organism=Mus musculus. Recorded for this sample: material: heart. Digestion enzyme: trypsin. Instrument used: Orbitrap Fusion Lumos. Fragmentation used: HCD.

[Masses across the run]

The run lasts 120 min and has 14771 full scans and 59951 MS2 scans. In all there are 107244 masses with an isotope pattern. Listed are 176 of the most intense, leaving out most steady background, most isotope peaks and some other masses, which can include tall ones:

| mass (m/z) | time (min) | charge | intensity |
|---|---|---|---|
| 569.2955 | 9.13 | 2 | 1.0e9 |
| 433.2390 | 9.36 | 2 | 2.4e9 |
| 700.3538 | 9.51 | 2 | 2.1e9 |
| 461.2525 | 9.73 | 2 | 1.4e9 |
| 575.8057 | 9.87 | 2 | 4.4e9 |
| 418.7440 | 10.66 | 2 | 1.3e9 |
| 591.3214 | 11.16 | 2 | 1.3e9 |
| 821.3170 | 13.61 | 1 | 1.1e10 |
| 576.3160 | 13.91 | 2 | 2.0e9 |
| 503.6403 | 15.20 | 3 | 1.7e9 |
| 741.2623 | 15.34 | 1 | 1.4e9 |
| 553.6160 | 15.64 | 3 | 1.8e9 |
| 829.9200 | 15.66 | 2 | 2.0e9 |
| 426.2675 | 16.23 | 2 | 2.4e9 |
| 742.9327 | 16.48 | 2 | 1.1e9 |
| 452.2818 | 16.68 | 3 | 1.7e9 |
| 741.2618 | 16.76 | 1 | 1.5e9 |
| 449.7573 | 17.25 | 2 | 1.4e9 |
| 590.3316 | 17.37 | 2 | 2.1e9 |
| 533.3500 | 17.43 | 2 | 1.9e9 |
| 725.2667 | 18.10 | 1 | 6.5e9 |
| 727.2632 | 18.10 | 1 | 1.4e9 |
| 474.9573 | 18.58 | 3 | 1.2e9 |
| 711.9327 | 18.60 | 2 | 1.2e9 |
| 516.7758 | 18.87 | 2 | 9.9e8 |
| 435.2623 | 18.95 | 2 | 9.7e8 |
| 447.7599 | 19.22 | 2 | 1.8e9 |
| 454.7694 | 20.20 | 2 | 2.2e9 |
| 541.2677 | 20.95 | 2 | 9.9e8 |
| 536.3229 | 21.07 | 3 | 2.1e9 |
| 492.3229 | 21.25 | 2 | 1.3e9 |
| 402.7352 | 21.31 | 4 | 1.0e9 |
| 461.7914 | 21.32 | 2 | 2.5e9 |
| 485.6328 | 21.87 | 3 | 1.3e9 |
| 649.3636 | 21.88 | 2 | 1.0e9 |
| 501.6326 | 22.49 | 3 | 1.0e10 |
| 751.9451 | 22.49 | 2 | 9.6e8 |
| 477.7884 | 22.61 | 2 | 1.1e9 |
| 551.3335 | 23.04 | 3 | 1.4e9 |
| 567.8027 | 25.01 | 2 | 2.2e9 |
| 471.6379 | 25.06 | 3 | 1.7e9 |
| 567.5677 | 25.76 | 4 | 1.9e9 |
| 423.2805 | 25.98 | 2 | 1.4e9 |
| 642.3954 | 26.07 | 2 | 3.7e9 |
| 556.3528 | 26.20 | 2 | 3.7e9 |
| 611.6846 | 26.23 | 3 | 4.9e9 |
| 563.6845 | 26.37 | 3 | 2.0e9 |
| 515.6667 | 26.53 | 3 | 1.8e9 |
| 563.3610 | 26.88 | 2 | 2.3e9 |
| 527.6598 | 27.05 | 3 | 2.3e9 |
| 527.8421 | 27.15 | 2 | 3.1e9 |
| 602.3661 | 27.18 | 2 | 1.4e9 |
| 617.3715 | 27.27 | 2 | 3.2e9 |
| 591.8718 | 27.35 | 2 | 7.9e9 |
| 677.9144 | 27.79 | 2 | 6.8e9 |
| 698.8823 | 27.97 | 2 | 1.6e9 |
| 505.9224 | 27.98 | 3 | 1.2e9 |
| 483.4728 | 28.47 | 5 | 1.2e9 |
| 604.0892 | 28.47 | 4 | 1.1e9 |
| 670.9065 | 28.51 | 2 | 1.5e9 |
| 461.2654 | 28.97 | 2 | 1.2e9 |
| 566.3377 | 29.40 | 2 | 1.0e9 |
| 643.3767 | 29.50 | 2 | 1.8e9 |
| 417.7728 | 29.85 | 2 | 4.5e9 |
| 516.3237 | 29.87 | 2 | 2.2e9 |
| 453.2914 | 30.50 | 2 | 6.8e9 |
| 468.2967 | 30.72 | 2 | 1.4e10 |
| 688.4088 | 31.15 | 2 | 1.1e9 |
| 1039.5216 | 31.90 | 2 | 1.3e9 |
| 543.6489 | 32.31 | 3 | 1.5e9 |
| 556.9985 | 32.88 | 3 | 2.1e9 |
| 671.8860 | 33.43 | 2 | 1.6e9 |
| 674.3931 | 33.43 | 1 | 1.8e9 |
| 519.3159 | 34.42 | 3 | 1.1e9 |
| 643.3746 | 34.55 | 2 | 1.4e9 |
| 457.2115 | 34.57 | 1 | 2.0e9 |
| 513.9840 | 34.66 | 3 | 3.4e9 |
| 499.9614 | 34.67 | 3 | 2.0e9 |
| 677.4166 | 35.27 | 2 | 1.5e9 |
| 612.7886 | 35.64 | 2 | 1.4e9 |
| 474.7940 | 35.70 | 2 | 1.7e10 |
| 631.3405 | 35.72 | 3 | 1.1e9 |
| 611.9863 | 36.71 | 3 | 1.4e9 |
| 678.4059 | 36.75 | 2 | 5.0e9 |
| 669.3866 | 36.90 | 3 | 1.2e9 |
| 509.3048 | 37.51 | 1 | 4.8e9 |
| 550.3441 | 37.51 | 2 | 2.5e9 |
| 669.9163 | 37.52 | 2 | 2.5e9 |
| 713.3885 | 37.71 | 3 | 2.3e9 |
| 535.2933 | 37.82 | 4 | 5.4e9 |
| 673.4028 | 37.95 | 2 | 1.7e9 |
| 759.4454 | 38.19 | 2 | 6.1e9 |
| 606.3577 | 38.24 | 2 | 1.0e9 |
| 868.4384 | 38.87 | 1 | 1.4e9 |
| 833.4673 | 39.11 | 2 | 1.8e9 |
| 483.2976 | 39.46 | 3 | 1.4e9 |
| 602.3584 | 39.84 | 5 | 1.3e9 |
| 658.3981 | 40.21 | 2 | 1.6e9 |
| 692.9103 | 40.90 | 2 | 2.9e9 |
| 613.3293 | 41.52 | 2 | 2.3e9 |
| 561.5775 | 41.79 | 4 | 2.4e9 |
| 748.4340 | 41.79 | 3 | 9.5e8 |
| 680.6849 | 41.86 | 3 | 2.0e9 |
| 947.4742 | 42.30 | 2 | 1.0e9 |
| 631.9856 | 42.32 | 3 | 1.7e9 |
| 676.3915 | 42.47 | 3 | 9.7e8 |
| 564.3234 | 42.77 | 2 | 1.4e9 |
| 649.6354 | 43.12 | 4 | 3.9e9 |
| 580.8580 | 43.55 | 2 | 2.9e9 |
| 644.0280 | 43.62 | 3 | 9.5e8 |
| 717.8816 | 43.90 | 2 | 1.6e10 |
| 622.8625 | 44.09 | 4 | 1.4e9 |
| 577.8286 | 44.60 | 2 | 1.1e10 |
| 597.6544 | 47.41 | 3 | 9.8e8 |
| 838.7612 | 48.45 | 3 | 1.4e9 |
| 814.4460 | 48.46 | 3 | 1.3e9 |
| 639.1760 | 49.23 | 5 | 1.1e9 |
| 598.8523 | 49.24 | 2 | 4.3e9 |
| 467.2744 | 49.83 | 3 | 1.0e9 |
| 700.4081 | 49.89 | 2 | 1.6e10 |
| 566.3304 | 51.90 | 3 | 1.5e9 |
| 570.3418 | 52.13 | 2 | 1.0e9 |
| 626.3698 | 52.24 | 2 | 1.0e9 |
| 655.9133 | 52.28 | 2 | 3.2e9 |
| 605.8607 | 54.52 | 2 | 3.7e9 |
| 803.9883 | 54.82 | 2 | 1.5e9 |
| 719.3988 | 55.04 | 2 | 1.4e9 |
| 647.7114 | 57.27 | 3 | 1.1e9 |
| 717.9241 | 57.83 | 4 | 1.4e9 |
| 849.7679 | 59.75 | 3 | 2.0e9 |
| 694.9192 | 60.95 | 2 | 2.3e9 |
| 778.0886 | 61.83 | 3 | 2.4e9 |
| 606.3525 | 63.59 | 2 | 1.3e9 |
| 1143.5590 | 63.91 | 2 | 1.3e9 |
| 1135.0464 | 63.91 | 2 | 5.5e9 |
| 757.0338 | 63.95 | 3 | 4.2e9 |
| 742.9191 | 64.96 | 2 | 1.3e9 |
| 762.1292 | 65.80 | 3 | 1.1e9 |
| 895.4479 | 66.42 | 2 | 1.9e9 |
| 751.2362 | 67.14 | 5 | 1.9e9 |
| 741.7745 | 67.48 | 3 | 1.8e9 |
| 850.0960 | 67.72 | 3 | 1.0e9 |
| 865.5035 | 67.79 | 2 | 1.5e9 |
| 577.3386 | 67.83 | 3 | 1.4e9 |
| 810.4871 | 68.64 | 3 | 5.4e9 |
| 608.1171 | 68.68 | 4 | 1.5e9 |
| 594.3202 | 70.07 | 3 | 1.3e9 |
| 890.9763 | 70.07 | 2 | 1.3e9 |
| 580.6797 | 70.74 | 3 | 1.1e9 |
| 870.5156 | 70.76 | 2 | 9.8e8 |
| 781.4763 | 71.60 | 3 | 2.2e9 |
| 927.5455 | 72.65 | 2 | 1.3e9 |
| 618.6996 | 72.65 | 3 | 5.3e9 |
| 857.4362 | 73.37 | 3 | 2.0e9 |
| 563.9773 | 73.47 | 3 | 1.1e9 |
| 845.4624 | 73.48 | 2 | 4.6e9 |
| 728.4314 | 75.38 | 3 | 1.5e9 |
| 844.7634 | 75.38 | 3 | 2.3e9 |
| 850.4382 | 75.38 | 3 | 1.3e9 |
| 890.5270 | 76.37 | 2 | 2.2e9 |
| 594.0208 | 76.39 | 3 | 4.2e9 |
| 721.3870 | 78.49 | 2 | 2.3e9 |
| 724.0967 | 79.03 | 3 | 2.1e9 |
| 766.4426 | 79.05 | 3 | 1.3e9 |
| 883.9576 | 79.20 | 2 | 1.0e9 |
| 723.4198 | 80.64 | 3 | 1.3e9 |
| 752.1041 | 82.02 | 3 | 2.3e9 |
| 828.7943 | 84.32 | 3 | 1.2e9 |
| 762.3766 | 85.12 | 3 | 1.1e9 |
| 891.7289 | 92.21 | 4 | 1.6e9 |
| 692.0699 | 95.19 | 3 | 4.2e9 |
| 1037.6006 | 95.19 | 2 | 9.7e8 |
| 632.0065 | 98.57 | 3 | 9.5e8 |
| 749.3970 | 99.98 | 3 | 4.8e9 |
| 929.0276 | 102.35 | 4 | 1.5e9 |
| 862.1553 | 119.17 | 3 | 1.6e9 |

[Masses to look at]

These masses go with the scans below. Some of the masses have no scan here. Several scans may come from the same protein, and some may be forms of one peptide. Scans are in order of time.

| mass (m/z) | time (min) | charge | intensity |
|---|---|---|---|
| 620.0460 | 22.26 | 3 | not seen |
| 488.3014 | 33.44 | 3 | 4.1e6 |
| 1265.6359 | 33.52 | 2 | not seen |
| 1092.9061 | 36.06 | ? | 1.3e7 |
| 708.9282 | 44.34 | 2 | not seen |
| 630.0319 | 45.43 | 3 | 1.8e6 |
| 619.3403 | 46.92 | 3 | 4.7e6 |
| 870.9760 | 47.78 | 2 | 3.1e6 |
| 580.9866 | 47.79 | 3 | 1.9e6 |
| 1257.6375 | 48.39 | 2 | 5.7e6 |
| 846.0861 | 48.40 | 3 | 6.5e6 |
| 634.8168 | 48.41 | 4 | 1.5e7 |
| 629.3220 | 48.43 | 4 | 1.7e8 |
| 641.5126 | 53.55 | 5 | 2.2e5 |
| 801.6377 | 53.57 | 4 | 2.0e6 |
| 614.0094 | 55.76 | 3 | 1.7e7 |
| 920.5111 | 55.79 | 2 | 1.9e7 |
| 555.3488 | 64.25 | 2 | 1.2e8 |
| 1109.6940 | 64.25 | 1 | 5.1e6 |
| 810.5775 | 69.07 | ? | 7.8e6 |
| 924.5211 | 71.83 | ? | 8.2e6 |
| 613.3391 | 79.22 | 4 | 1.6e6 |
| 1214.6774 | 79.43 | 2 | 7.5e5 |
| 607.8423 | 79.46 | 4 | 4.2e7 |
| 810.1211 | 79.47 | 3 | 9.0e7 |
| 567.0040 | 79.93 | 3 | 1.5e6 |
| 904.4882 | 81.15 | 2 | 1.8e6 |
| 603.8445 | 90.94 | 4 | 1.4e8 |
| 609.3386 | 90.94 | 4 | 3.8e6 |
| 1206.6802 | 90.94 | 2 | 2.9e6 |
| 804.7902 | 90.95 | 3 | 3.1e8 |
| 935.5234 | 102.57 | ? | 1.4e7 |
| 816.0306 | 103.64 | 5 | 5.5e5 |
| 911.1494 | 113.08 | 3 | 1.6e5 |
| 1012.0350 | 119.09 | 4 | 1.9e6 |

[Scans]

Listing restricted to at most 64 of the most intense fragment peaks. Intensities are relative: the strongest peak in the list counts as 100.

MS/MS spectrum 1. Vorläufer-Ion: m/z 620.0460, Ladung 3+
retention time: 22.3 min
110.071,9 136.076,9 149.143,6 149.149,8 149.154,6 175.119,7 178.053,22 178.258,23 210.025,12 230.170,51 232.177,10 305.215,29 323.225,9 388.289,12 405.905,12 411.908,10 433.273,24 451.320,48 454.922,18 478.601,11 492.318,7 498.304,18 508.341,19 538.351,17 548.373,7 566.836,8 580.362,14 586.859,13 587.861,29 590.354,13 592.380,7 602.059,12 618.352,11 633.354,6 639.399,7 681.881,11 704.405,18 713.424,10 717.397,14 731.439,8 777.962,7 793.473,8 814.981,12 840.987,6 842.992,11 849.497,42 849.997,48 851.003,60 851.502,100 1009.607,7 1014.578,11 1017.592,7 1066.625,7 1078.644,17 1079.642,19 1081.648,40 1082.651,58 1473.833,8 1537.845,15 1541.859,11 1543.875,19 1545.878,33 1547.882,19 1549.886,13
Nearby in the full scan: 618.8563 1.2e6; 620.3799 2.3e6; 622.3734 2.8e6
Labelled peaks:
451.32 → y1
580.36 → y2
793.47 → y4
713.42 → y7^2
433.27 → b1
633.35 → b3
590.35 → b5^2
704.41 → b7^2
305.22 → cleaved tag
Plausible peptides:
1. [+304.2071]-QAEK[+304.2071]NVEK[+304.2071]: highly likely, 90%
Protein: Large ribosomal subunit protein uL13 (Rpl13a, P19253)

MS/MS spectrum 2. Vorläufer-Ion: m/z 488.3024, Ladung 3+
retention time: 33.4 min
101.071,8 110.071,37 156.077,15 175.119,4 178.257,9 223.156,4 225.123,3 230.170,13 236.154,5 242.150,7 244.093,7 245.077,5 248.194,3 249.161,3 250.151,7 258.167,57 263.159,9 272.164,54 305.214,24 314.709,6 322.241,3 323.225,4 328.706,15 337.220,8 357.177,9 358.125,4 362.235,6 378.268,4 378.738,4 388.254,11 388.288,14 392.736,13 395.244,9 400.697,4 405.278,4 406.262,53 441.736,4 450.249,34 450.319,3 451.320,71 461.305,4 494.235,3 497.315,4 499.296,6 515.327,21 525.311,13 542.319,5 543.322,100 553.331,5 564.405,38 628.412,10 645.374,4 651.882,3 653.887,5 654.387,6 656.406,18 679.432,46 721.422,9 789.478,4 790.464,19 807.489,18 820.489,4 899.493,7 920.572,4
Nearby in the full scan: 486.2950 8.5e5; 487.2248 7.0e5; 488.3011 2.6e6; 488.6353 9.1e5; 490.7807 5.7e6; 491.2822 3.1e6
Labelled peaks:
451.32 → y1
564.41 → y2
679.43 → y3
807.49 → y4
920.57 → y5
406.26 → b1
543.32 → b2
272.16 → b2^2
656.41 → b3
328.71 → b3^2
392.74 → b4^2
899.49 → b5
450.25 → b5^2
789.48 → y4-H2O
790.46 → y4-NH3
395.24 → y4-H2O^2
525.31 → b2-H2O
263.16 → b2-H2O^2
441.74 → b5-NH3^2
378.27 → a1
515.33 → a2
628.41 → a3
242.15 → internal-LQ
244.09 → internal-QD
357.18 → internal-LQD
494.24 → internal-HLQD
101.07 → immonium Q
110.07 → immonium H
305.21 → cleaved tag
Plausible peptides:
1. [+304.2071]-THLQDLK[+304.2071]: almost certain, 99%
Protein: Neuronal-specific septin-3 (Septin3, Q9Z1S5) (or a close relative)

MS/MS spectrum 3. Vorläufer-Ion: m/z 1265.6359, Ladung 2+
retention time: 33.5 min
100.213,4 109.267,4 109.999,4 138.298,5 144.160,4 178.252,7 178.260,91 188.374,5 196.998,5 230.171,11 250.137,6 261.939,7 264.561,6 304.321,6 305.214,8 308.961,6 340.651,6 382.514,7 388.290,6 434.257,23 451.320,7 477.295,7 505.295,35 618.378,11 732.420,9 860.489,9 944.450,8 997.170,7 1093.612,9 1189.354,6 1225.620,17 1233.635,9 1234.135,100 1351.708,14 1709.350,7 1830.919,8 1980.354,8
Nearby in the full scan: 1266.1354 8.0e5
Labelled peaks:
451.32 → y1
1093.61 → y6
1351.71 → y8
434.26 → b1
505.30 → b2
618.38 → b3
732.42 → b4
860.49 → b5
477.30 → a2
1233.64 → p-CH4SO^2
305.21 → cleaved tag
Plausible peptides:
1. [+304.2071]-EAINQGM[+15.9949]DEELERDEK[+304.2071]: almost certain, 99%
Protein: Pyruvate dehydrogenase E1 component subunit beta, mitochondrial (Pdhb, Q9D051)

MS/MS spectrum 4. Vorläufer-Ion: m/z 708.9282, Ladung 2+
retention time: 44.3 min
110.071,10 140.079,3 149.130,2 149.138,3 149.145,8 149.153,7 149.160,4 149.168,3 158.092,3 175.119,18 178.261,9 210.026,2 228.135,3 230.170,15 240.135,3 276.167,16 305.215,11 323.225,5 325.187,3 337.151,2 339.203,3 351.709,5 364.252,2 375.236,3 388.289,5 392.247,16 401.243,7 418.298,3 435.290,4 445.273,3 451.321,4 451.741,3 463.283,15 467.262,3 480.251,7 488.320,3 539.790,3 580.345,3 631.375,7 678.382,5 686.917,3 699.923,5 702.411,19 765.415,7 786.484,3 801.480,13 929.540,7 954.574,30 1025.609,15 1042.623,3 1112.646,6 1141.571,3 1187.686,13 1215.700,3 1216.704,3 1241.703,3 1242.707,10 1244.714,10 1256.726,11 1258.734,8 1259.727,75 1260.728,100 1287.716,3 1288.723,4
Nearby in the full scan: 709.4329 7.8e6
Labelled peaks:
175.12 → y1
375.24 → y3
488.32 → y4
786.48 → y7
954.57 → y9
1025.61 → y10
392.25 → b1
463.28 → b2
631.38 → b4
702.41 → b5
801.48 → b6
929.54 → b7
1042.62 → b8
158.09 → y1-NH3
445.27 → b2-H2O
364.25 → a1
435.29 → a2
699.92 → p-H2O^2
240.14 → internal-APA
339.20 → internal-PAAV
467.26 → internal-PAAVQ
580.35 → internal-PAAVQL
305.22 → cleaved tag
Plausible peptides:
1. [+304.2071]-SAPAAVQLTVR: almost certain, 99%
Protein: Pyruvate dehydrogenase E1 component subunit beta, mitochondrial (Pdhb, Q9D051)

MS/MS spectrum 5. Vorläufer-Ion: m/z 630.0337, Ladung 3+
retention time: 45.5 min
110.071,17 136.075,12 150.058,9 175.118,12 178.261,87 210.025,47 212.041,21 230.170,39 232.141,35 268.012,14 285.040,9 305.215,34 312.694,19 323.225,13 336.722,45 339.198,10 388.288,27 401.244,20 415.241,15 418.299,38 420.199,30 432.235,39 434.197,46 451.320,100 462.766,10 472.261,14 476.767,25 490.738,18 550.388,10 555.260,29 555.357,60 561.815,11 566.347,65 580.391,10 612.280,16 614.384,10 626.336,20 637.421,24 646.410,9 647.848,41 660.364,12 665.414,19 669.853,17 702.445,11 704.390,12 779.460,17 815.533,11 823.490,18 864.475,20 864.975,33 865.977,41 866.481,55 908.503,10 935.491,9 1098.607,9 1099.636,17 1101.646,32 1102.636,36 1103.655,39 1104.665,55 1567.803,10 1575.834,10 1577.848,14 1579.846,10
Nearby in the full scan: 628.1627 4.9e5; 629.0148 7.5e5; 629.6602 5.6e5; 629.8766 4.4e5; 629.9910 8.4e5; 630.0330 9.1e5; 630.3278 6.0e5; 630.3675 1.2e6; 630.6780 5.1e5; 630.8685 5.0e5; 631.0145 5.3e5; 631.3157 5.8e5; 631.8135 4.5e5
Labelled peaks:
451.32 → y1
550.39 → y2
637.42 → y3
823.49 → y5
339.20 → b3^2
476.77 → b5^2
561.82 → b7^2
626.34 → b8^2
669.85 → b9^2
660.36 → b3-NH3
935.49 → b5-NH3
305.22 → cleaved tag
Plausible peptides:
1. [+304.2071]-RSEFQLGESVK[+304.2071]: almost certain, 99%
Protein: Guanine nucleotide-binding protein subunit alpha-12 (Gna12, P27600)

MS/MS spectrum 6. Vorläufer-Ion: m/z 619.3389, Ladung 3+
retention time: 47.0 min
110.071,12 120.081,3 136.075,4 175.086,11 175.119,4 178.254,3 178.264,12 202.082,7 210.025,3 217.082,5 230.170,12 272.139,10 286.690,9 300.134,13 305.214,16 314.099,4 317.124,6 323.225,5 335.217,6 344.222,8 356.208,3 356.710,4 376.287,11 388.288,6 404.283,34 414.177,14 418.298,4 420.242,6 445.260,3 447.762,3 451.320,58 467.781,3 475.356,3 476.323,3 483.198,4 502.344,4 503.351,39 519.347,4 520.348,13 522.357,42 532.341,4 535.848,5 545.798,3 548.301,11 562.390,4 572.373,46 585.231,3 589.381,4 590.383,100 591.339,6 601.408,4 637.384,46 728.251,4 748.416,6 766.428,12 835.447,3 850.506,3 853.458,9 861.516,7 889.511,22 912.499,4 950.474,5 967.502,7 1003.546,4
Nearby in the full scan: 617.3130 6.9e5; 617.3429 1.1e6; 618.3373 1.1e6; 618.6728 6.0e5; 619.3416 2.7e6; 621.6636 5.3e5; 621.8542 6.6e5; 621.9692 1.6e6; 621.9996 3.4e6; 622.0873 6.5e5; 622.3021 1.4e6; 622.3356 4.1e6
Labelled peaks:
451.32 → y1
522.36 → y2
637.38 → y3
766.43 → y4
853.46 → y5
967.50 → y6
404.28 → b1
503.35 → b2
590.38 → b3
889.51 → b5
1003.55 → b6
748.42 → y4-H2O
835.45 → y5-H2O
950.47 → y6-NH3
572.37 → b3-H2O
376.29 → a1
475.36 → a2
562.39 → a3
861.52 → a5
202.08 → internal-NS
217.08 → internal-SE
272.14 → internal-PW[+15.9949]-CO
300.13 → internal-PW[+15.9949]
317.12 → internal-W[+15.9949]N
414.18 → internal-PW[+15.9949]N
305.21 → cleaved tag
Plausible peptides:
1. [+304.2071]-VVSPW[+15.9949]NSEDAK[+304.2071]: more likely than not, 70%
2. anything else: less likely, 30%
Protein: Pyruvate dehydrogenase E1 component subunit beta, mitochondrial (Pdhb, Q9D051), if the peptide is right

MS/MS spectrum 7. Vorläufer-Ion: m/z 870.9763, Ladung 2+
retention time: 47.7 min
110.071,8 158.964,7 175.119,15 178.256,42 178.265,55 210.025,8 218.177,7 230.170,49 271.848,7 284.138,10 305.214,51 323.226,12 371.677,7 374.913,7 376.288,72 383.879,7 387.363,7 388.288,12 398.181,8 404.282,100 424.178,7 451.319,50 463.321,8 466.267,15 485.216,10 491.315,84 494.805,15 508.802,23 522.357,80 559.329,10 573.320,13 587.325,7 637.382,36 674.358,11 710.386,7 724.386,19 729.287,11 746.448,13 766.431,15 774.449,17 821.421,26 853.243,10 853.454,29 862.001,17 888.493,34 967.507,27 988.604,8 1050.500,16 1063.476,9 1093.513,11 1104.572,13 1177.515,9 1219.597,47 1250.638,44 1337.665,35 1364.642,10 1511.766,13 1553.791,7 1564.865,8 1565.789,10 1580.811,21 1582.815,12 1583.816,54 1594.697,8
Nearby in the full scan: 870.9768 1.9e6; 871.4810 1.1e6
Labelled peaks:
451.32 → y1
522.36 → y2
637.38 → y3
766.43 → y4
853.45 → y5
967.51 → y6
1250.64 → y8
1337.67 → y9
404.28 → b1
491.32 → b2
774.45 → b4
888.49 → b5
1104.57 → b7
1219.60 → b8
376.29 → a1
463.32 → a2
746.45 → a4
284.14 → internal-PW
398.18 → internal-PWN
485.22 → internal-SPWN
729.29 → internal-PWNSED
305.21 → cleaved tag
Plausible peptides:
1. [+304.2071]-VSPWNSEDAK[+304.2071]: almost certain, 99%
Protein: Pyruvate dehydrogenase E1 component subunit beta, mitochondrial (Pdhb, Q9D051)

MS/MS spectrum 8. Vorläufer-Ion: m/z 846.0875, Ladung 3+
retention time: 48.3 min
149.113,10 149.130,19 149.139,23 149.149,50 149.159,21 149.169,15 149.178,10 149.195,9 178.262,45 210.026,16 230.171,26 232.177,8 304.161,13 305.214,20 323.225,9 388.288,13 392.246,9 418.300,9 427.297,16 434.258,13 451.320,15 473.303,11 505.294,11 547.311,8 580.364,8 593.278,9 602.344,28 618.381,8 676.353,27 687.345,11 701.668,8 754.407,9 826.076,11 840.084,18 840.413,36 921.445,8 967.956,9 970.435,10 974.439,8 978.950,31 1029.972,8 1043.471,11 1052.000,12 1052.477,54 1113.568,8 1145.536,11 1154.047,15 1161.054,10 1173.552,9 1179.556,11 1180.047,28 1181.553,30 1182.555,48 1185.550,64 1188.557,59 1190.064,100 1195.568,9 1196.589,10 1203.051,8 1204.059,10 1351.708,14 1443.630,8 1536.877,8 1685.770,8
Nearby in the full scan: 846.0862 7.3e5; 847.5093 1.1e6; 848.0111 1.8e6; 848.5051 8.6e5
Compared with scan 3, this peptide measures about 5.98 Da heavier. Shared peaks include that scan's b1, b2, b3, y1 and y8.
Labelled peaks:
451.32 → y1
580.36 → y2
547.31 → y6^2
1351.71 → y8
676.35 → y8^2
1052.00 → y15^2
701.67 → y15^3
434.26 → b1
505.29 → b2
618.38 → b3
1185.55 → b8
1443.63 → b10
1685.77 → b12
921.45 → b13^2
978.95 → b14^2
1043.47 → b15^2
970.44 → b14-NH3^2
840.08 → p-H2O^3
840.41 → p-NH3^3
305.21 → cleaved tag
Plausible peptides:
1. [+304.2071]-EAINQGMDEELERDEK[+304.2071] plus a sodium ion in place of a proton (+21.982 Da), site not determined: highly likely, 90%
Protein: Pyruvate dehydrogenase E1 component subunit beta, mitochondrial (Pdhb, Q9D051)

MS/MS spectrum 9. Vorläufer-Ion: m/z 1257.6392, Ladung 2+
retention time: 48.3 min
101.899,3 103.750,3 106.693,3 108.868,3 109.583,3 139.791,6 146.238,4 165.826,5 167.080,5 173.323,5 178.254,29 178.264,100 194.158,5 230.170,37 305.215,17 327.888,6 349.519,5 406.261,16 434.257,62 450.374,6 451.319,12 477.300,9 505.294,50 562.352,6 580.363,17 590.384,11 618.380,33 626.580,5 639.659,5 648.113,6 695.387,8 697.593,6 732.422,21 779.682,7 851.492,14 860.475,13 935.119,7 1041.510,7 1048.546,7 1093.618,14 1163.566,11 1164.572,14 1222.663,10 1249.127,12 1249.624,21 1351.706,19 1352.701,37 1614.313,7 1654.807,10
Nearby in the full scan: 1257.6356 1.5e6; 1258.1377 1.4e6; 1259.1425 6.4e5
Against scan 3, this peptide measures about 15.99 Da lighter. Shared peaks include that scan's b1, b2, b3, b4, b5, y1, y6 and y8.
Labelled peaks:
451.32 → y1
580.36 → y2
695.39 → y3
851.49 → y4
1093.62 → y6
1222.66 → y7
1351.71 → y8
1654.81 → y11
434.26 → b1
505.29 → b2
618.38 → b3
732.42 → b4
860.48 → b5
1048.55 → b7
1163.57 → b8
562.35 → y2-H2O
406.26 → a1
477.30 → a2
590.38 → a3
1249.13 → p-NH3^2
305.22 → cleaved tag
1164.57 → b8 iso1
1249.62 → p-NH3^2 iso1
Plausible peptides:
1. [+304.2071]-EAINQGMDEELERDEK[+304.2071]: almost certain, 99%
Protein: Pyruvate dehydrogenase E1 component subunit beta, mitochondrial (Pdhb, Q9D051)

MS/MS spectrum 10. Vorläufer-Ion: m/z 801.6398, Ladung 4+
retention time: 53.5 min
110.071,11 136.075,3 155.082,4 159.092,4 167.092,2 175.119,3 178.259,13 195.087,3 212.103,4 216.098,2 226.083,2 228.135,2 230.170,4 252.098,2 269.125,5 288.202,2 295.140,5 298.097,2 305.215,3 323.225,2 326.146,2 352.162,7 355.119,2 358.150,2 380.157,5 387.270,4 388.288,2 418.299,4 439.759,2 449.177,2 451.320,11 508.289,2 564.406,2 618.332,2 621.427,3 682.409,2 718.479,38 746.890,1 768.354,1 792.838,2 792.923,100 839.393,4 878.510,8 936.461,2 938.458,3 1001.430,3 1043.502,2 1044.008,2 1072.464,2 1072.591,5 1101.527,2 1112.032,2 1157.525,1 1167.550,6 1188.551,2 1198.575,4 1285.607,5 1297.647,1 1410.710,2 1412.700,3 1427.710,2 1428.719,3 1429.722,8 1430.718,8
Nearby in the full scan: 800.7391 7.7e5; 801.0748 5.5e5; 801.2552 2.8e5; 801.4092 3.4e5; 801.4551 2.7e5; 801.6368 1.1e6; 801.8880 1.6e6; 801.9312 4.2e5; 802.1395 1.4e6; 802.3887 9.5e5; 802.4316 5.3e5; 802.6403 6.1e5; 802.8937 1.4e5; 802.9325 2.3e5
Labelled peaks:
451.32 → y1
564.41 → y2
621.43 → y3
718.48 → y4
878.51 → y5
439.76 → y5^2
508.29 → y6^2
1072.59 → y7
618.33 → y8^2
746.89 → y10^2
1043.50 → y15^2
1112.03 → y16^2
936.46 → y23^3
155.08 → b2
269.13 → b3
326.15 → b4
1167.55 → y17-NH3^2
252.10 → b3-NH3
380.16 → b5-NH3
1188.55 → b14-NH3
216.10 → internal-GAS
228.14 → internal-AGV
355.12 → internal-GHC[+57.0215]
358.15 → internal-YGH
110.07 → immonium H
136.08 → immonium Y
159.09 → immonium W
305.22 → cleaved tag
1044.01 → y15^2 iso1
Plausible peptides:
1. GPNGASAGVAAQHSQC[+57.0215]FAAWYGHC[+57.0215]PGLK[+304.2071]: almost certain, 99%
Protein: Pyruvate dehydrogenase E1 component subunit beta, mitochondrial (Pdhb, Q9D051)

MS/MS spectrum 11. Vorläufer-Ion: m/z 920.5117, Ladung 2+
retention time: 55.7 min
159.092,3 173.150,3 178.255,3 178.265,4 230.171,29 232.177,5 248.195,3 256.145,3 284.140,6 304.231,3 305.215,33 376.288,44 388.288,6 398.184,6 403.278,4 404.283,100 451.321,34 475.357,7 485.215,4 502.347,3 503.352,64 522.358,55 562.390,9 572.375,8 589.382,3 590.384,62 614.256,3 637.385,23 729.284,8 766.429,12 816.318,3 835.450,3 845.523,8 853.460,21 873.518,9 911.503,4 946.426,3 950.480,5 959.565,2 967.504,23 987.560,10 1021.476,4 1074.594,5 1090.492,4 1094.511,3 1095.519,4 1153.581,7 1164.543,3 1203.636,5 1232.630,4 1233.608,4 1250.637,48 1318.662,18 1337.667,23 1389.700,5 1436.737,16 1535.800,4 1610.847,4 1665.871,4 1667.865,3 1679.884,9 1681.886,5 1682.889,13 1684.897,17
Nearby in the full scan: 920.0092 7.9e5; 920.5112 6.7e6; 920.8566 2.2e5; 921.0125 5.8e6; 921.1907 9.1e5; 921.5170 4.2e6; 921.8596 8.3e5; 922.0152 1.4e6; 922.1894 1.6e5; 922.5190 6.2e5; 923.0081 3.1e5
Against scan 7, this peptide measures about 99.07 Da heavier. Recurring here: scan 7's y1, y2, y3, y4, y5, y6, y8 and y9. Shifted by that mass: scan 7's b2 to 590.38 (b3 here), b4 to 873.52 (b5 here), b5 to 987.56 (b6 here), b7 to 1203.64 (b8 here), b8 to 1318.66 (b9 here).
Labelled peaks:
451.32 → y1
522.36 → y2
637.39 → y3
766.43 → y4
853.46 → y5
967.50 → y6
1153.58 → y7
1250.64 → y8
1337.67 → y9
1436.74 → y10
404.28 → b1
503.35 → b2
590.38 → b3
873.52 → b5
987.56 → b6
1074.59 → b7
1203.64 → b8
1318.66 → b9
1389.70 → b10
835.45 → y5-H2O
950.48 → y6-NH3
1232.63 → y8-H2O
1233.61 → y8-NH3
572.38 → b3-H2O
376.29 → a1
475.36 → a2
562.39 → a3
845.52 → a5
959.57 → a6
911.50 → p-H2O^2
256.15 → internal-PW-CO
284.14 → internal-PW
398.18 → internal-PWN
485.22 → internal-SPWN
614.26 → internal-PWNSE
729.28 → internal-PWNSED
159.09 → immonium W
305.22 → cleaved tag
Plausible peptides:
1. [+304.2071]-VVSPWNSEDAK[+304.2071]: almost certain, 99%
Protein: Pyruvate dehydrogenase E1 component subunit beta, mitochondrial (Pdhb, Q9D051)

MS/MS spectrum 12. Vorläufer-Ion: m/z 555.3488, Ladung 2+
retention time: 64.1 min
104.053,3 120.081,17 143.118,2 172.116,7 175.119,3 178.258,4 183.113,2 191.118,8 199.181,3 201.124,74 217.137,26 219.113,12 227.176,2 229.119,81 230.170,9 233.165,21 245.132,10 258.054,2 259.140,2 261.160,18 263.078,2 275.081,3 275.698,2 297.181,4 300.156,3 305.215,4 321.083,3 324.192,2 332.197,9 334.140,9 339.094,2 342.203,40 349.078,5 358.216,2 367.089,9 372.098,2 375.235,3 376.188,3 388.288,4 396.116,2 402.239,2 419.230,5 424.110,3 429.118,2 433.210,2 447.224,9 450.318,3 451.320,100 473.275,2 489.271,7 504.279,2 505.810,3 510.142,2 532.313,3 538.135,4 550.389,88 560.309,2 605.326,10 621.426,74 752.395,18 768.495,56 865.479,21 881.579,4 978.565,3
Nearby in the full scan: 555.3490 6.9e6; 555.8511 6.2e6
Labelled peaks:
451.32 → y1
550.39 → y2
621.43 → y3
768.50 → y4
881.58 → y5
229.12 → b2
342.20 → b3
489.27 → b4
560.31 → b5
324.19 → b3-H2O
201.12 → a2
532.31 → a5
191.12 → internal-FA-CO
199.18 → internal-II-CO
219.11 → internal-FA
227.18 → internal-II
233.17 → internal-IF-CO
261.16 → internal-IF
332.20 → internal-IFA
120.08 → immonium F
305.22 → cleaved tag
Plausible peptides:
1. DIIFAVK[+304.2071]: highly likely, 95%
Protein: Pyruvate dehydrogenase E1 component subunit beta, mitochondrial (Pdhb, Q9D051)

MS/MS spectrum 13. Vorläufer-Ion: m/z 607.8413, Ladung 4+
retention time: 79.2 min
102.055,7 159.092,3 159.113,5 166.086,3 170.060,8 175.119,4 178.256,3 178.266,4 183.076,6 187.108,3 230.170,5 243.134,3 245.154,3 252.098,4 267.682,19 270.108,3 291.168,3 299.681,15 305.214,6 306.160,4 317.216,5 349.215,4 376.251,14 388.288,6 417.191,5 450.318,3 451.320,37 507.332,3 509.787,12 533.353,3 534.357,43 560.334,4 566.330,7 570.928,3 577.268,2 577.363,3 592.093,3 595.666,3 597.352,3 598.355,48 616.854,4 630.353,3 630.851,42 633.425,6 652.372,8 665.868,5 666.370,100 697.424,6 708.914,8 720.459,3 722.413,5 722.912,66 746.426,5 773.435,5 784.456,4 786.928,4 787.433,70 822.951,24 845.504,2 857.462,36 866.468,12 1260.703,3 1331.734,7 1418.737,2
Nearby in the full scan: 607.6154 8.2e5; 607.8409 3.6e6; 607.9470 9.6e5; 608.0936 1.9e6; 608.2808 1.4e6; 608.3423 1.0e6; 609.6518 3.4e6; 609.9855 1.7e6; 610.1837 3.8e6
Labelled peaks:
451.32 → y1
598.36 → y2
299.68 → y2^2
697.42 → y3
349.22 → y3^2
784.46 → y4
509.79 → b6^2
566.33 → b7^2
1260.70 → b8
630.85 → b8^2
1331.73 → b9
666.37 → b9^2
722.91 → b10^2
787.43 → b11^2
822.95 → b12^2
866.47 → b13^2
534.36 → y2-CH4SO
267.68 → y2-CH4SO^2
291.17 → y2-NH3^2
633.43 → y3-CH4SO
317.22 → y3-CH4SO^2
720.46 → y4-CH4SO
857.46 → b13-H2O^2
159.11 → internal-SV-CO
187.11 → internal-SV
243.13 → internal-IE
102.06 → immonium E
305.21 → cleaved tag
Plausible peptides:
1. [+304.2071]-TIRPMDIEAIEASVM[+15.9949]K[+304.2071]: almost certain, 99%
Protein: Pyruvate dehydrogenase E1 component subunit beta, mitochondrial (Pdhb, Q9D051)

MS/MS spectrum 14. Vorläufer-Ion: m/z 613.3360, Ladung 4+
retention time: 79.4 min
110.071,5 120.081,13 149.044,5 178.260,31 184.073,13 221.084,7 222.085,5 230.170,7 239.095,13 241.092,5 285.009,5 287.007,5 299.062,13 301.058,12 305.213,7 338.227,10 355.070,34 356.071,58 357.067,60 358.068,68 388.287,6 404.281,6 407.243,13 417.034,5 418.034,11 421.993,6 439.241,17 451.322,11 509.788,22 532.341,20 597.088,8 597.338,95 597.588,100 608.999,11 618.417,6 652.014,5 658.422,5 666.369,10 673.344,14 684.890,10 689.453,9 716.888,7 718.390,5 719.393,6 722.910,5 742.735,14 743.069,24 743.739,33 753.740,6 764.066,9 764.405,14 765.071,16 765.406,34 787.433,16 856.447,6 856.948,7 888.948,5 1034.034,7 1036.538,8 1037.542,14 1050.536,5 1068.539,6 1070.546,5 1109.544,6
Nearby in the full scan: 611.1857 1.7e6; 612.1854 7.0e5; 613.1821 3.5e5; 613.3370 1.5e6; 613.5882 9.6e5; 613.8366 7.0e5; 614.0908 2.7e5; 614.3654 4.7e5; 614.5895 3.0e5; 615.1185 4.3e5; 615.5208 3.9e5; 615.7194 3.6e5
Labelled peaks: no ion series assigned
Plausible peptides: no reliable match

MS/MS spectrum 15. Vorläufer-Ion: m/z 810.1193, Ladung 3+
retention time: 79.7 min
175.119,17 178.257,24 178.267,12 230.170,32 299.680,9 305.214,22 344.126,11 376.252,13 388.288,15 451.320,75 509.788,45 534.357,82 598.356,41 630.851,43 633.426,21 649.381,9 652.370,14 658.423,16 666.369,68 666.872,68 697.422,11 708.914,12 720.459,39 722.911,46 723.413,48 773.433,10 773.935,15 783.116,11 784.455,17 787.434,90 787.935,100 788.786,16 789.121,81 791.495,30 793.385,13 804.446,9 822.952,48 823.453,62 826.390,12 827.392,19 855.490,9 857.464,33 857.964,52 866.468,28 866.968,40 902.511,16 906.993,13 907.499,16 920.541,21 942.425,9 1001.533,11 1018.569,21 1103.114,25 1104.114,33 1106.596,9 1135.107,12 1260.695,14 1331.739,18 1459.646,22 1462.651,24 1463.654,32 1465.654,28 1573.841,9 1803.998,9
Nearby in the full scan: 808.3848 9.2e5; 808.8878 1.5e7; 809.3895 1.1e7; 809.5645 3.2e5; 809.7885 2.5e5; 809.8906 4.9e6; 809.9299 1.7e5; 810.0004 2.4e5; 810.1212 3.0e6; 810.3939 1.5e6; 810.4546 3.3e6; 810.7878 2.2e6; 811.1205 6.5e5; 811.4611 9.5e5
Same neutral mass as scan 13, in a different charge state. Shared peaks include that scan's b11^2, b12^2, b13^2, y1, y2, y2^2, y3 and y4.
Labelled peaks:
451.32 → y1
598.36 → y2
299.68 → y2^2
697.42 → y3
784.46 → y4
855.49 → y5
1018.57 → b6
509.79 → b6^2
1260.70 → b8
630.85 → b8^2
1331.74 → b9
666.37 → b9^2
722.91 → b10^2
787.43 → b11^2
822.95 → b12^2
866.47 → b13^2
534.36 → y2-CH4SO
633.43 → y3-CH4SO
720.46 → y4-CH4SO
791.50 → y5-CH4SO
920.54 → y6-CH4SO
658.42 → b3-NH3
1001.53 → b6-NH3
857.46 → b13-H2O^2
906.99 → b14-H2O^2
788.79 → p-CH4SO^3
804.45 → p-NH3^3
344.13 → internal-PMD
305.21 → cleaved tag
666.87 → b9^2 iso1
723.41 → b10^2 iso1
787.94 → b11^2 iso1
823.45 → b12^2 iso1
857.96 → b13-H2O^2 iso1
866.97 → b13^2 iso1
907.50 → b14-H2O^2 iso1
Plausible peptides:
1. [+304.2071]-TIRPMDIEAIEASVM[+15.9949]K[+304.2071]: almost certain, 99%
Protein: Pyruvate dehydrogenase E1 component subunit beta, mitochondrial (Pdhb, Q9D051)

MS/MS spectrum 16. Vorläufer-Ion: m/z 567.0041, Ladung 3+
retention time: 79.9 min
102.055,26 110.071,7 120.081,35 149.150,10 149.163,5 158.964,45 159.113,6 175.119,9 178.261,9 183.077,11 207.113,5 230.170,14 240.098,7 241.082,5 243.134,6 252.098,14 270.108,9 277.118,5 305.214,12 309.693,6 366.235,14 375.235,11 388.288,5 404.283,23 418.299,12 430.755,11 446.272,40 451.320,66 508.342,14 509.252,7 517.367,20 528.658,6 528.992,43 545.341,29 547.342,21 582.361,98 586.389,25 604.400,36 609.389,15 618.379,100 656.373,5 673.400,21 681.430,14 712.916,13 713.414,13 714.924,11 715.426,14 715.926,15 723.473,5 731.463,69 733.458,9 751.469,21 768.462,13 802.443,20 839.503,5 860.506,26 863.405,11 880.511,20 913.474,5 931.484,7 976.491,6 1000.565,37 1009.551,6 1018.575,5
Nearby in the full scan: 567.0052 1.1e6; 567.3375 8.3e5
Labelled peaks:
451.32 → y1
582.36 → y2
681.43 → y3
768.46 → y4
839.50 → y5
418.30 → b1
547.34 → b2
618.38 → b3
731.46 → b4
860.51 → b5
1018.58 → b7
1000.57 → b7-H2O
102.06 → immonium E
305.21 → cleaved tag
Plausible peptides:
1. [+304.2071]-IEAIEASVMK[+304.2071]: almost certain, 99%
Protein: Pyruvate dehydrogenase E1 component subunit beta, mitochondrial (Pdhb, Q9D051)

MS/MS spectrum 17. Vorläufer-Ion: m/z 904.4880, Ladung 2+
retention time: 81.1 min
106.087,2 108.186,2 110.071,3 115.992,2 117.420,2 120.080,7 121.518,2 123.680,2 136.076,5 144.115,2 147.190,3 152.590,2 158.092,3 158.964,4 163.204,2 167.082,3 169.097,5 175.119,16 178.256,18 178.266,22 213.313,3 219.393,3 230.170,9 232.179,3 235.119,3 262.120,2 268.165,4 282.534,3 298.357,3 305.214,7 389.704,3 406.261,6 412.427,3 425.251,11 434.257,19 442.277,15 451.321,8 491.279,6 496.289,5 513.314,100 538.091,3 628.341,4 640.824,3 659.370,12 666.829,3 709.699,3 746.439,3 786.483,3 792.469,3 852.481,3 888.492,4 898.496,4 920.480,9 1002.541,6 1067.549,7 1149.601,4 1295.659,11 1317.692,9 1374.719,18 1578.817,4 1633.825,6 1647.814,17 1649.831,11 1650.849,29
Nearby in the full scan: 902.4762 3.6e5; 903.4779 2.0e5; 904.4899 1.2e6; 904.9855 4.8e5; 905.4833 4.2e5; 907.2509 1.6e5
Labelled peaks:
175.12 → y1
442.28 → y4
513.31 → y5
628.34 → y6
888.49 → y8
1002.54 → y9
1149.60 → y10
1317.69 → y12
1374.72 → y13
434.26 → b1
491.28 → b2
659.37 → b4
920.48 → b6
1067.55 → b7
1295.66 → b9
158.09 → y1-NH3
425.25 → y4-NH3
496.29 → y5-NH3
406.26 → a1
169.10 → internal-PA
262.12 → internal-FN
268.17 → internal-PAV
120.08 → immonium F
305.21 → cleaved tag
Plausible peptides:
1. [+304.2071]-EGPAFNFLDAPAVR: almost certain, 99%
Protein: Pyruvate dehydrogenase E1 component subunit beta, mitochondrial (Pdhb, Q9D051)

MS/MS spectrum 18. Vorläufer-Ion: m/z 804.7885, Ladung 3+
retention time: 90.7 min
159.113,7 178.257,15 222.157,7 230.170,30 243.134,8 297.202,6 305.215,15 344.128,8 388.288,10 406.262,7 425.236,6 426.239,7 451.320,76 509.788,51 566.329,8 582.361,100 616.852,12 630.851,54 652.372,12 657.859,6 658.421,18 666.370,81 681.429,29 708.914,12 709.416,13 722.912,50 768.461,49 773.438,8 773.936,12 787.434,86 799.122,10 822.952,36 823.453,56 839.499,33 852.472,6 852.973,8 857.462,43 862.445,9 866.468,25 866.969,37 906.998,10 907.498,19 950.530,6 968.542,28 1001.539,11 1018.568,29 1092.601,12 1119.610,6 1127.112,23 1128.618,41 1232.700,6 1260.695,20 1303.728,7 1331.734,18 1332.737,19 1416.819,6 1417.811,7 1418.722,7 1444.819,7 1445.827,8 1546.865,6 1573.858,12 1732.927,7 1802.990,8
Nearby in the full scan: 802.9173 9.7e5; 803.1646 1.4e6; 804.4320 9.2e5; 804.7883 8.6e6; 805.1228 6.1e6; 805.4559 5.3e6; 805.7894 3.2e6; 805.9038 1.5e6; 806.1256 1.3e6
Compared with scan 15, this peptide measures about 15.99 Da lighter. The peaks in common include scan 15's b8^2, b9, b9^2, b10^2, b11^2, b12^2, b13^2 and y1. Moved by the same mass: that scan's y2 to 582.36, y3 to 681.43, y4 to 768.46, y5 to 839.50.
Labelled peaks:
451.32 → y1
582.36 → y2
681.43 → y3
768.46 → y4
839.50 → y5
968.54 → y6
406.26 → b1
1018.57 → b6
509.79 → b6^2
566.33 → b7^2
1260.70 → b8
630.85 → b8^2
1331.73 → b9
666.37 → b9^2
1444.82 → b10
722.91 → b10^2
1573.86 → b11
787.43 → b11^2
822.95 → b12^2
866.47 → b13^2
950.53 → y6-H2O
658.42 → b3-NH3
1001.54 → b6-NH3
657.86 → b9-NH3^2
857.46 → b13-H2O^2
907.00 → b14-H2O^2
1232.70 → a8
1416.82 → a10
243.13 → internal-IE
344.13 → internal-PMD
305.22 → cleaved tag
823.45 → b12^2 iso1
866.97 → b13^2 iso1
907.50 → b14-H2O^2 iso1
1332.74 → b9 iso1
1417.81 → a10 iso1
1445.83 → b10 iso1
Plausible peptides:
1. [+304.2071]-TIRPMDIEAIEASVMK[+304.2071]: almost certain, 99%
Protein: Pyruvate dehydrogenase E1 component subunit beta, mitochondrial (Pdhb, Q9D051)

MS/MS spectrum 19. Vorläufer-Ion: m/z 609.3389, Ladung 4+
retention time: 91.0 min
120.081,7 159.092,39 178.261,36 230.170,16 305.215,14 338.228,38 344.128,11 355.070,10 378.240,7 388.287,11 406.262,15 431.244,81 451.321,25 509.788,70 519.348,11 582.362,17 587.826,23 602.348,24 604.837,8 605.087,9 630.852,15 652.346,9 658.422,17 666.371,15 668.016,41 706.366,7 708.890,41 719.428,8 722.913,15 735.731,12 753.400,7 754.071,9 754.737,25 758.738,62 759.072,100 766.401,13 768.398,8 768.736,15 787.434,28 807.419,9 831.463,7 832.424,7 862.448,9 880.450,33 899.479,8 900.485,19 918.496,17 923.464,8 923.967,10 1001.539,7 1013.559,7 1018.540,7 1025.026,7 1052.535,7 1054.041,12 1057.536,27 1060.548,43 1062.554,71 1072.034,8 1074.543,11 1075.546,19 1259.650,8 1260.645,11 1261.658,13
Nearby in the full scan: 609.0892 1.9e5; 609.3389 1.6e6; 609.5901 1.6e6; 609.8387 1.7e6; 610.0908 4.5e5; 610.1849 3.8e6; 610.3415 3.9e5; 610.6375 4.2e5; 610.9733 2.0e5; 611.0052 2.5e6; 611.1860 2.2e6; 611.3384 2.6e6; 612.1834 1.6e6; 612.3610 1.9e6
Labelled peaks: no ion series assigned
Plausible peptides: no peptide assigned

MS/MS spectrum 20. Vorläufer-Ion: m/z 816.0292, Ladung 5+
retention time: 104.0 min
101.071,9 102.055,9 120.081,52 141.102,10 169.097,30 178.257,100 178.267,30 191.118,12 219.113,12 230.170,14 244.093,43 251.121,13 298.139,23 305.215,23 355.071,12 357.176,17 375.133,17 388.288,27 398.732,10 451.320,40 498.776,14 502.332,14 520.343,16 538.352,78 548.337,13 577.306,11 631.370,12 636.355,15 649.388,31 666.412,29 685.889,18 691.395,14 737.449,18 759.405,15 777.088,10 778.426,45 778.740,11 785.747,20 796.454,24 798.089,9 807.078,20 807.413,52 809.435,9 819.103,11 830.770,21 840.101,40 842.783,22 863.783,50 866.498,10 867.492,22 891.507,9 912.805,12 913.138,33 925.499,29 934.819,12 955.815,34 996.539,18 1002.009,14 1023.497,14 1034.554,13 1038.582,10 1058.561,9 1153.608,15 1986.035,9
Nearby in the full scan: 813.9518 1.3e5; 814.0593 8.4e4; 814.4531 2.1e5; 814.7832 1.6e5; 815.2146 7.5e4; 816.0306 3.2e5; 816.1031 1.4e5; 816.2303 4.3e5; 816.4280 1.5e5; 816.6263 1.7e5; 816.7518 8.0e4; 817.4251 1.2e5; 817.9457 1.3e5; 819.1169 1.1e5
Labelled peaks:
451.32 → y1
538.35 → y2
666.41 → y3
737.45 → y4
866.50 → y5
636.36 → b9^2
685.89 → b10^2
759.41 → b11^2
1002.01 → b15^2
1058.56 → b16^2
520.34 → y2-H2O
649.39 → y3-NH3
298.14 → internal-PAE
357.18 → internal-LEN
101.07 → immonium Q
102.06 → immonium E
120.08 → immonium F
305.22 → cleaved tag
Plausible peptides:
1. [+304.2071]-SAIRDNNPVVM[+15.9949]LENELM[+15.9949]YGVAFELPAEAQSK[+304.2071]: highly likely, 90%
Protein: Pyruvate dehydrogenase E1 component subunit beta, mitochondrial (Pdhb, Q9D051)

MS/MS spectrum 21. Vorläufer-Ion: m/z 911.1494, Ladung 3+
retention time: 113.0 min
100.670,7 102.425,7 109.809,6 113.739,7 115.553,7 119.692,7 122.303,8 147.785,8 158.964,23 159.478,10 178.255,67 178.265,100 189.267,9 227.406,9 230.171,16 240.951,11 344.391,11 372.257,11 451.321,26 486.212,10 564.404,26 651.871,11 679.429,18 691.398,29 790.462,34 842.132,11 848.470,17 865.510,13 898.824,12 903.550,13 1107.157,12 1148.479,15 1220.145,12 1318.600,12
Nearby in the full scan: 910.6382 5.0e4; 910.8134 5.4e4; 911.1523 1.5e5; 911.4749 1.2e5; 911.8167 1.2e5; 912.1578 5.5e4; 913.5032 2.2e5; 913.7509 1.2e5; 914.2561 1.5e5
Labelled peaks:
451.32 → y1
564.40 → y2
679.43 → y3
865.51 → y4
691.40 → b4
790.46 → b5
903.55 → b6
Plausible peptides:
1. [+304.2071]-GDTLVLGDMDGNLNFWDLK[+304.2071]: highly likely, 90%
Protein: WD repeat-containing protein 11 (Wdr11, Q8K1X1)

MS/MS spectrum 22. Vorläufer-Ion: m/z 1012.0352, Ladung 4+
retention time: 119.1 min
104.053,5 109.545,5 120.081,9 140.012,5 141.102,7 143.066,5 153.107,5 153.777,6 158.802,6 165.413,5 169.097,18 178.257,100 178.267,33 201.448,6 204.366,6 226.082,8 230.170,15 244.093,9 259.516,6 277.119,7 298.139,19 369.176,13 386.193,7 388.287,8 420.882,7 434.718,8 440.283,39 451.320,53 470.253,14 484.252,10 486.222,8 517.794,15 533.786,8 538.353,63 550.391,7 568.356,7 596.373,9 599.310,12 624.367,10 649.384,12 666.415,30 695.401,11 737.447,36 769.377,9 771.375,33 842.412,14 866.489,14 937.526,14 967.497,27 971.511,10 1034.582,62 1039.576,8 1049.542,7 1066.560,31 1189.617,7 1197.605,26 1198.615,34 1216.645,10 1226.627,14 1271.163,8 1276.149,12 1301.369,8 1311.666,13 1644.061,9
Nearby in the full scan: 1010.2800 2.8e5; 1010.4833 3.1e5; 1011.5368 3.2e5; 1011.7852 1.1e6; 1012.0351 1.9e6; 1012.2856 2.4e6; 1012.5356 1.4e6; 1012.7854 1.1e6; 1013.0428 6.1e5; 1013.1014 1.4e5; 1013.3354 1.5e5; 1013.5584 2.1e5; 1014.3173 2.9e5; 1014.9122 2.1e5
Labelled peaks:
451.32 → y1
538.35 → y2
666.42 → y3
737.45 → y4
866.49 → y5
937.53 → y6
1034.58 → y7
517.79 → y7^2
1226.63 → b19^2
1276.15 → b20^2
1311.67 → b21^2
649.38 → y3-NH3
298.14 → internal-PAE
369.18 → internal-PAEA
486.22 → internal-LENE
104.05 → immonium M
120.08 → immonium F
Plausible peptides:
1. [+304.2071]-SAIRDNN[+0.9840]PVVMLENELMYGVAFELPAEAQSK[+304.2071]: less likely, 30%
2. [+304.2071]-SAIRDNNPVVMLEN[+0.9840]ELMYGVAFELPAEAQSK[+304.2071]: less likely, 25%
3. [+304.2071]-SAIRDN[+0.9840]NPVVMLENELMYGVAFELPAEAQSK[+304.2071]: less likely, 25%
4. [+304.2071]-SAIRDNNPVVMLENELMYGVAFELPAEAQSK[+304.2071] selected as M+1: less likely, 5%
Either deamidation, or the instrument picked a heavier isotope.
Protein: Pyruvate dehydrogenase E1 component subunit beta, mitochondrial (Pdhb, Q9D051)

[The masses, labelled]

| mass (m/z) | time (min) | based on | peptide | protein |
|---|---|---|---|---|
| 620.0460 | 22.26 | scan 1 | [+304.2071]-QAEK[+304.2071]NVEK[+304.2071] | Rpl13a |
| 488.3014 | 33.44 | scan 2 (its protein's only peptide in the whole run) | [+304.2071]-THLQDLK[+304.2071] | Septin3 (or a close relative) (rests on one peptide) |
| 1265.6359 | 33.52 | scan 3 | [+304.2071]-EAINQGM[+15.9949]DEELERDEK[+304.2071] | Pdhb |
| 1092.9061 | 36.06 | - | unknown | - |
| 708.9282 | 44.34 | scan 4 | [+304.2071]-SAPAAVQLTVR | Pdhb |
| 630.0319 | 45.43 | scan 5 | [+304.2071]-RSEFQLGESVK[+304.2071] | Gna12 |
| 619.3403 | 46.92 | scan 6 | [+304.2071]-VVSPW[+15.9949]NSEDAK[+304.2071] (uncertain) | Pdhb, if the peptide is right |
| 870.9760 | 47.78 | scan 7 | [+304.2071]-VSPWNSEDAK[+304.2071] | Pdhb |
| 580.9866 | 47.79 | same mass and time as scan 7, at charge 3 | [+304.2071]-VSPWNSEDAK[+304.2071] | Pdhb |
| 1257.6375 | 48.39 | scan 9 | [+304.2071]-EAINQGMDEELERDEK[+304.2071] | Pdhb |
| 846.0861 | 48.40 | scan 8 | [+304.2071]-EAINQGMDEELERDEK[+304.2071] with a sodium ion in place of a proton (+21.982 Da); the site is not settled | Pdhb |
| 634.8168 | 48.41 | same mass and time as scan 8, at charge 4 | [+304.2071]-EAINQGMDEELERDEK[+304.2071] with a sodium ion in place of a proton (+21.982 Da) (unlocalised) | Pdhb |
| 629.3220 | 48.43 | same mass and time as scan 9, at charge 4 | [+304.2071]-EAINQGMDEELERDEK[+304.2071] | Pdhb |
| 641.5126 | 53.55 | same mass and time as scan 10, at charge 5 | GPNGASAGVAAQHSQC[+57.0215]FAAWYGHC[+57.0215]PGLK[+304.2071] | Pdhb |
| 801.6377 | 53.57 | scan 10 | GPNGASAGVAAQHSQC[+57.0215]FAAWYGHC[+57.0215]PGLK[+304.2071] | Pdhb |
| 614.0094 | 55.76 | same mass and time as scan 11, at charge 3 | [+304.2071]-VVSPWNSEDAK[+304.2071] | Pdhb |
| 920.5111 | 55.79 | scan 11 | [+304.2071]-VVSPWNSEDAK[+304.2071] | Pdhb |
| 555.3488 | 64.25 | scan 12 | DIIFAVK[+304.2071] | Pdhb |
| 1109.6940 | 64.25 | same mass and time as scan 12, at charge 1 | DIIFAVK[+304.2071] | Pdhb |
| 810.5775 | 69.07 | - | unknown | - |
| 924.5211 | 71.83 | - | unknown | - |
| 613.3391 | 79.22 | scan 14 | unknown | - |
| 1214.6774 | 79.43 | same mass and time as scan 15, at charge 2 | [+304.2071]-TIRPMDIEAIEASVM[+15.9949]K[+304.2071] | Pdhb |
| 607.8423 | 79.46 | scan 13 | [+304.2071]-TIRPMDIEAIEASVM[+15.9949]K[+304.2071] | Pdhb |
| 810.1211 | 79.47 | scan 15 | [+304.2071]-TIRPMDIEAIEASVM[+15.9949]K[+304.2071] | Pdhb |
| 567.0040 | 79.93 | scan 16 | [+304.2071]-IEAIEASVMK[+304.2071] | Pdhb |
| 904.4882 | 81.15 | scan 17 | [+304.2071]-EGPAFNFLDAPAVR | Pdhb |
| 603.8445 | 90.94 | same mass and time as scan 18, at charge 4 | [+304.2071]-TIRPMDIEAIEASVMK[+304.2071] | Pdhb |
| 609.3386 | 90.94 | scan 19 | unknown | - |
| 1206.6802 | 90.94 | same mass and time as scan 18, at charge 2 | [+304.2071]-TIRPMDIEAIEASVMK[+304.2071] | Pdhb |
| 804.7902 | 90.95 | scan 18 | [+304.2071]-TIRPMDIEAIEASVMK[+304.2071] | Pdhb |
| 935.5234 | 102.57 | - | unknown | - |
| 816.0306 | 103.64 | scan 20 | [+304.2071]-SAIRDNNPVVM[+15.9949]LENELM[+15.9949]YGVAFELPAEAQSK[+304.2071] | Pdhb |
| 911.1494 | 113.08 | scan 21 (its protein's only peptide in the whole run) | [+304.2071]-GDTLVLGDMDGNLNFWDLK[+304.2071] | Wdr11 (rests on one peptide) |
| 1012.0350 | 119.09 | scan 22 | [+304.2071]-SAIRDNN[+0.9840]PVVMLENELMYGVAFELPAEAQSK[+304.2071] (uncertain) | Pdhb |

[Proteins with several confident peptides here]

- Scans 3, 4, 7, 8, 9, 10, 11, 12, 13, 15, 16, 17, 18, 20 and 22: 10 peptides of Pyruvate dehydrogenase E1 component subunit beta, mitochondrial (Pdhb, Q9D051). These scans cover residues 26-52, 146-184, 189-219, 270-285, 311-324 and 348-354 of its 359 residues. Scan 6 may belong here too.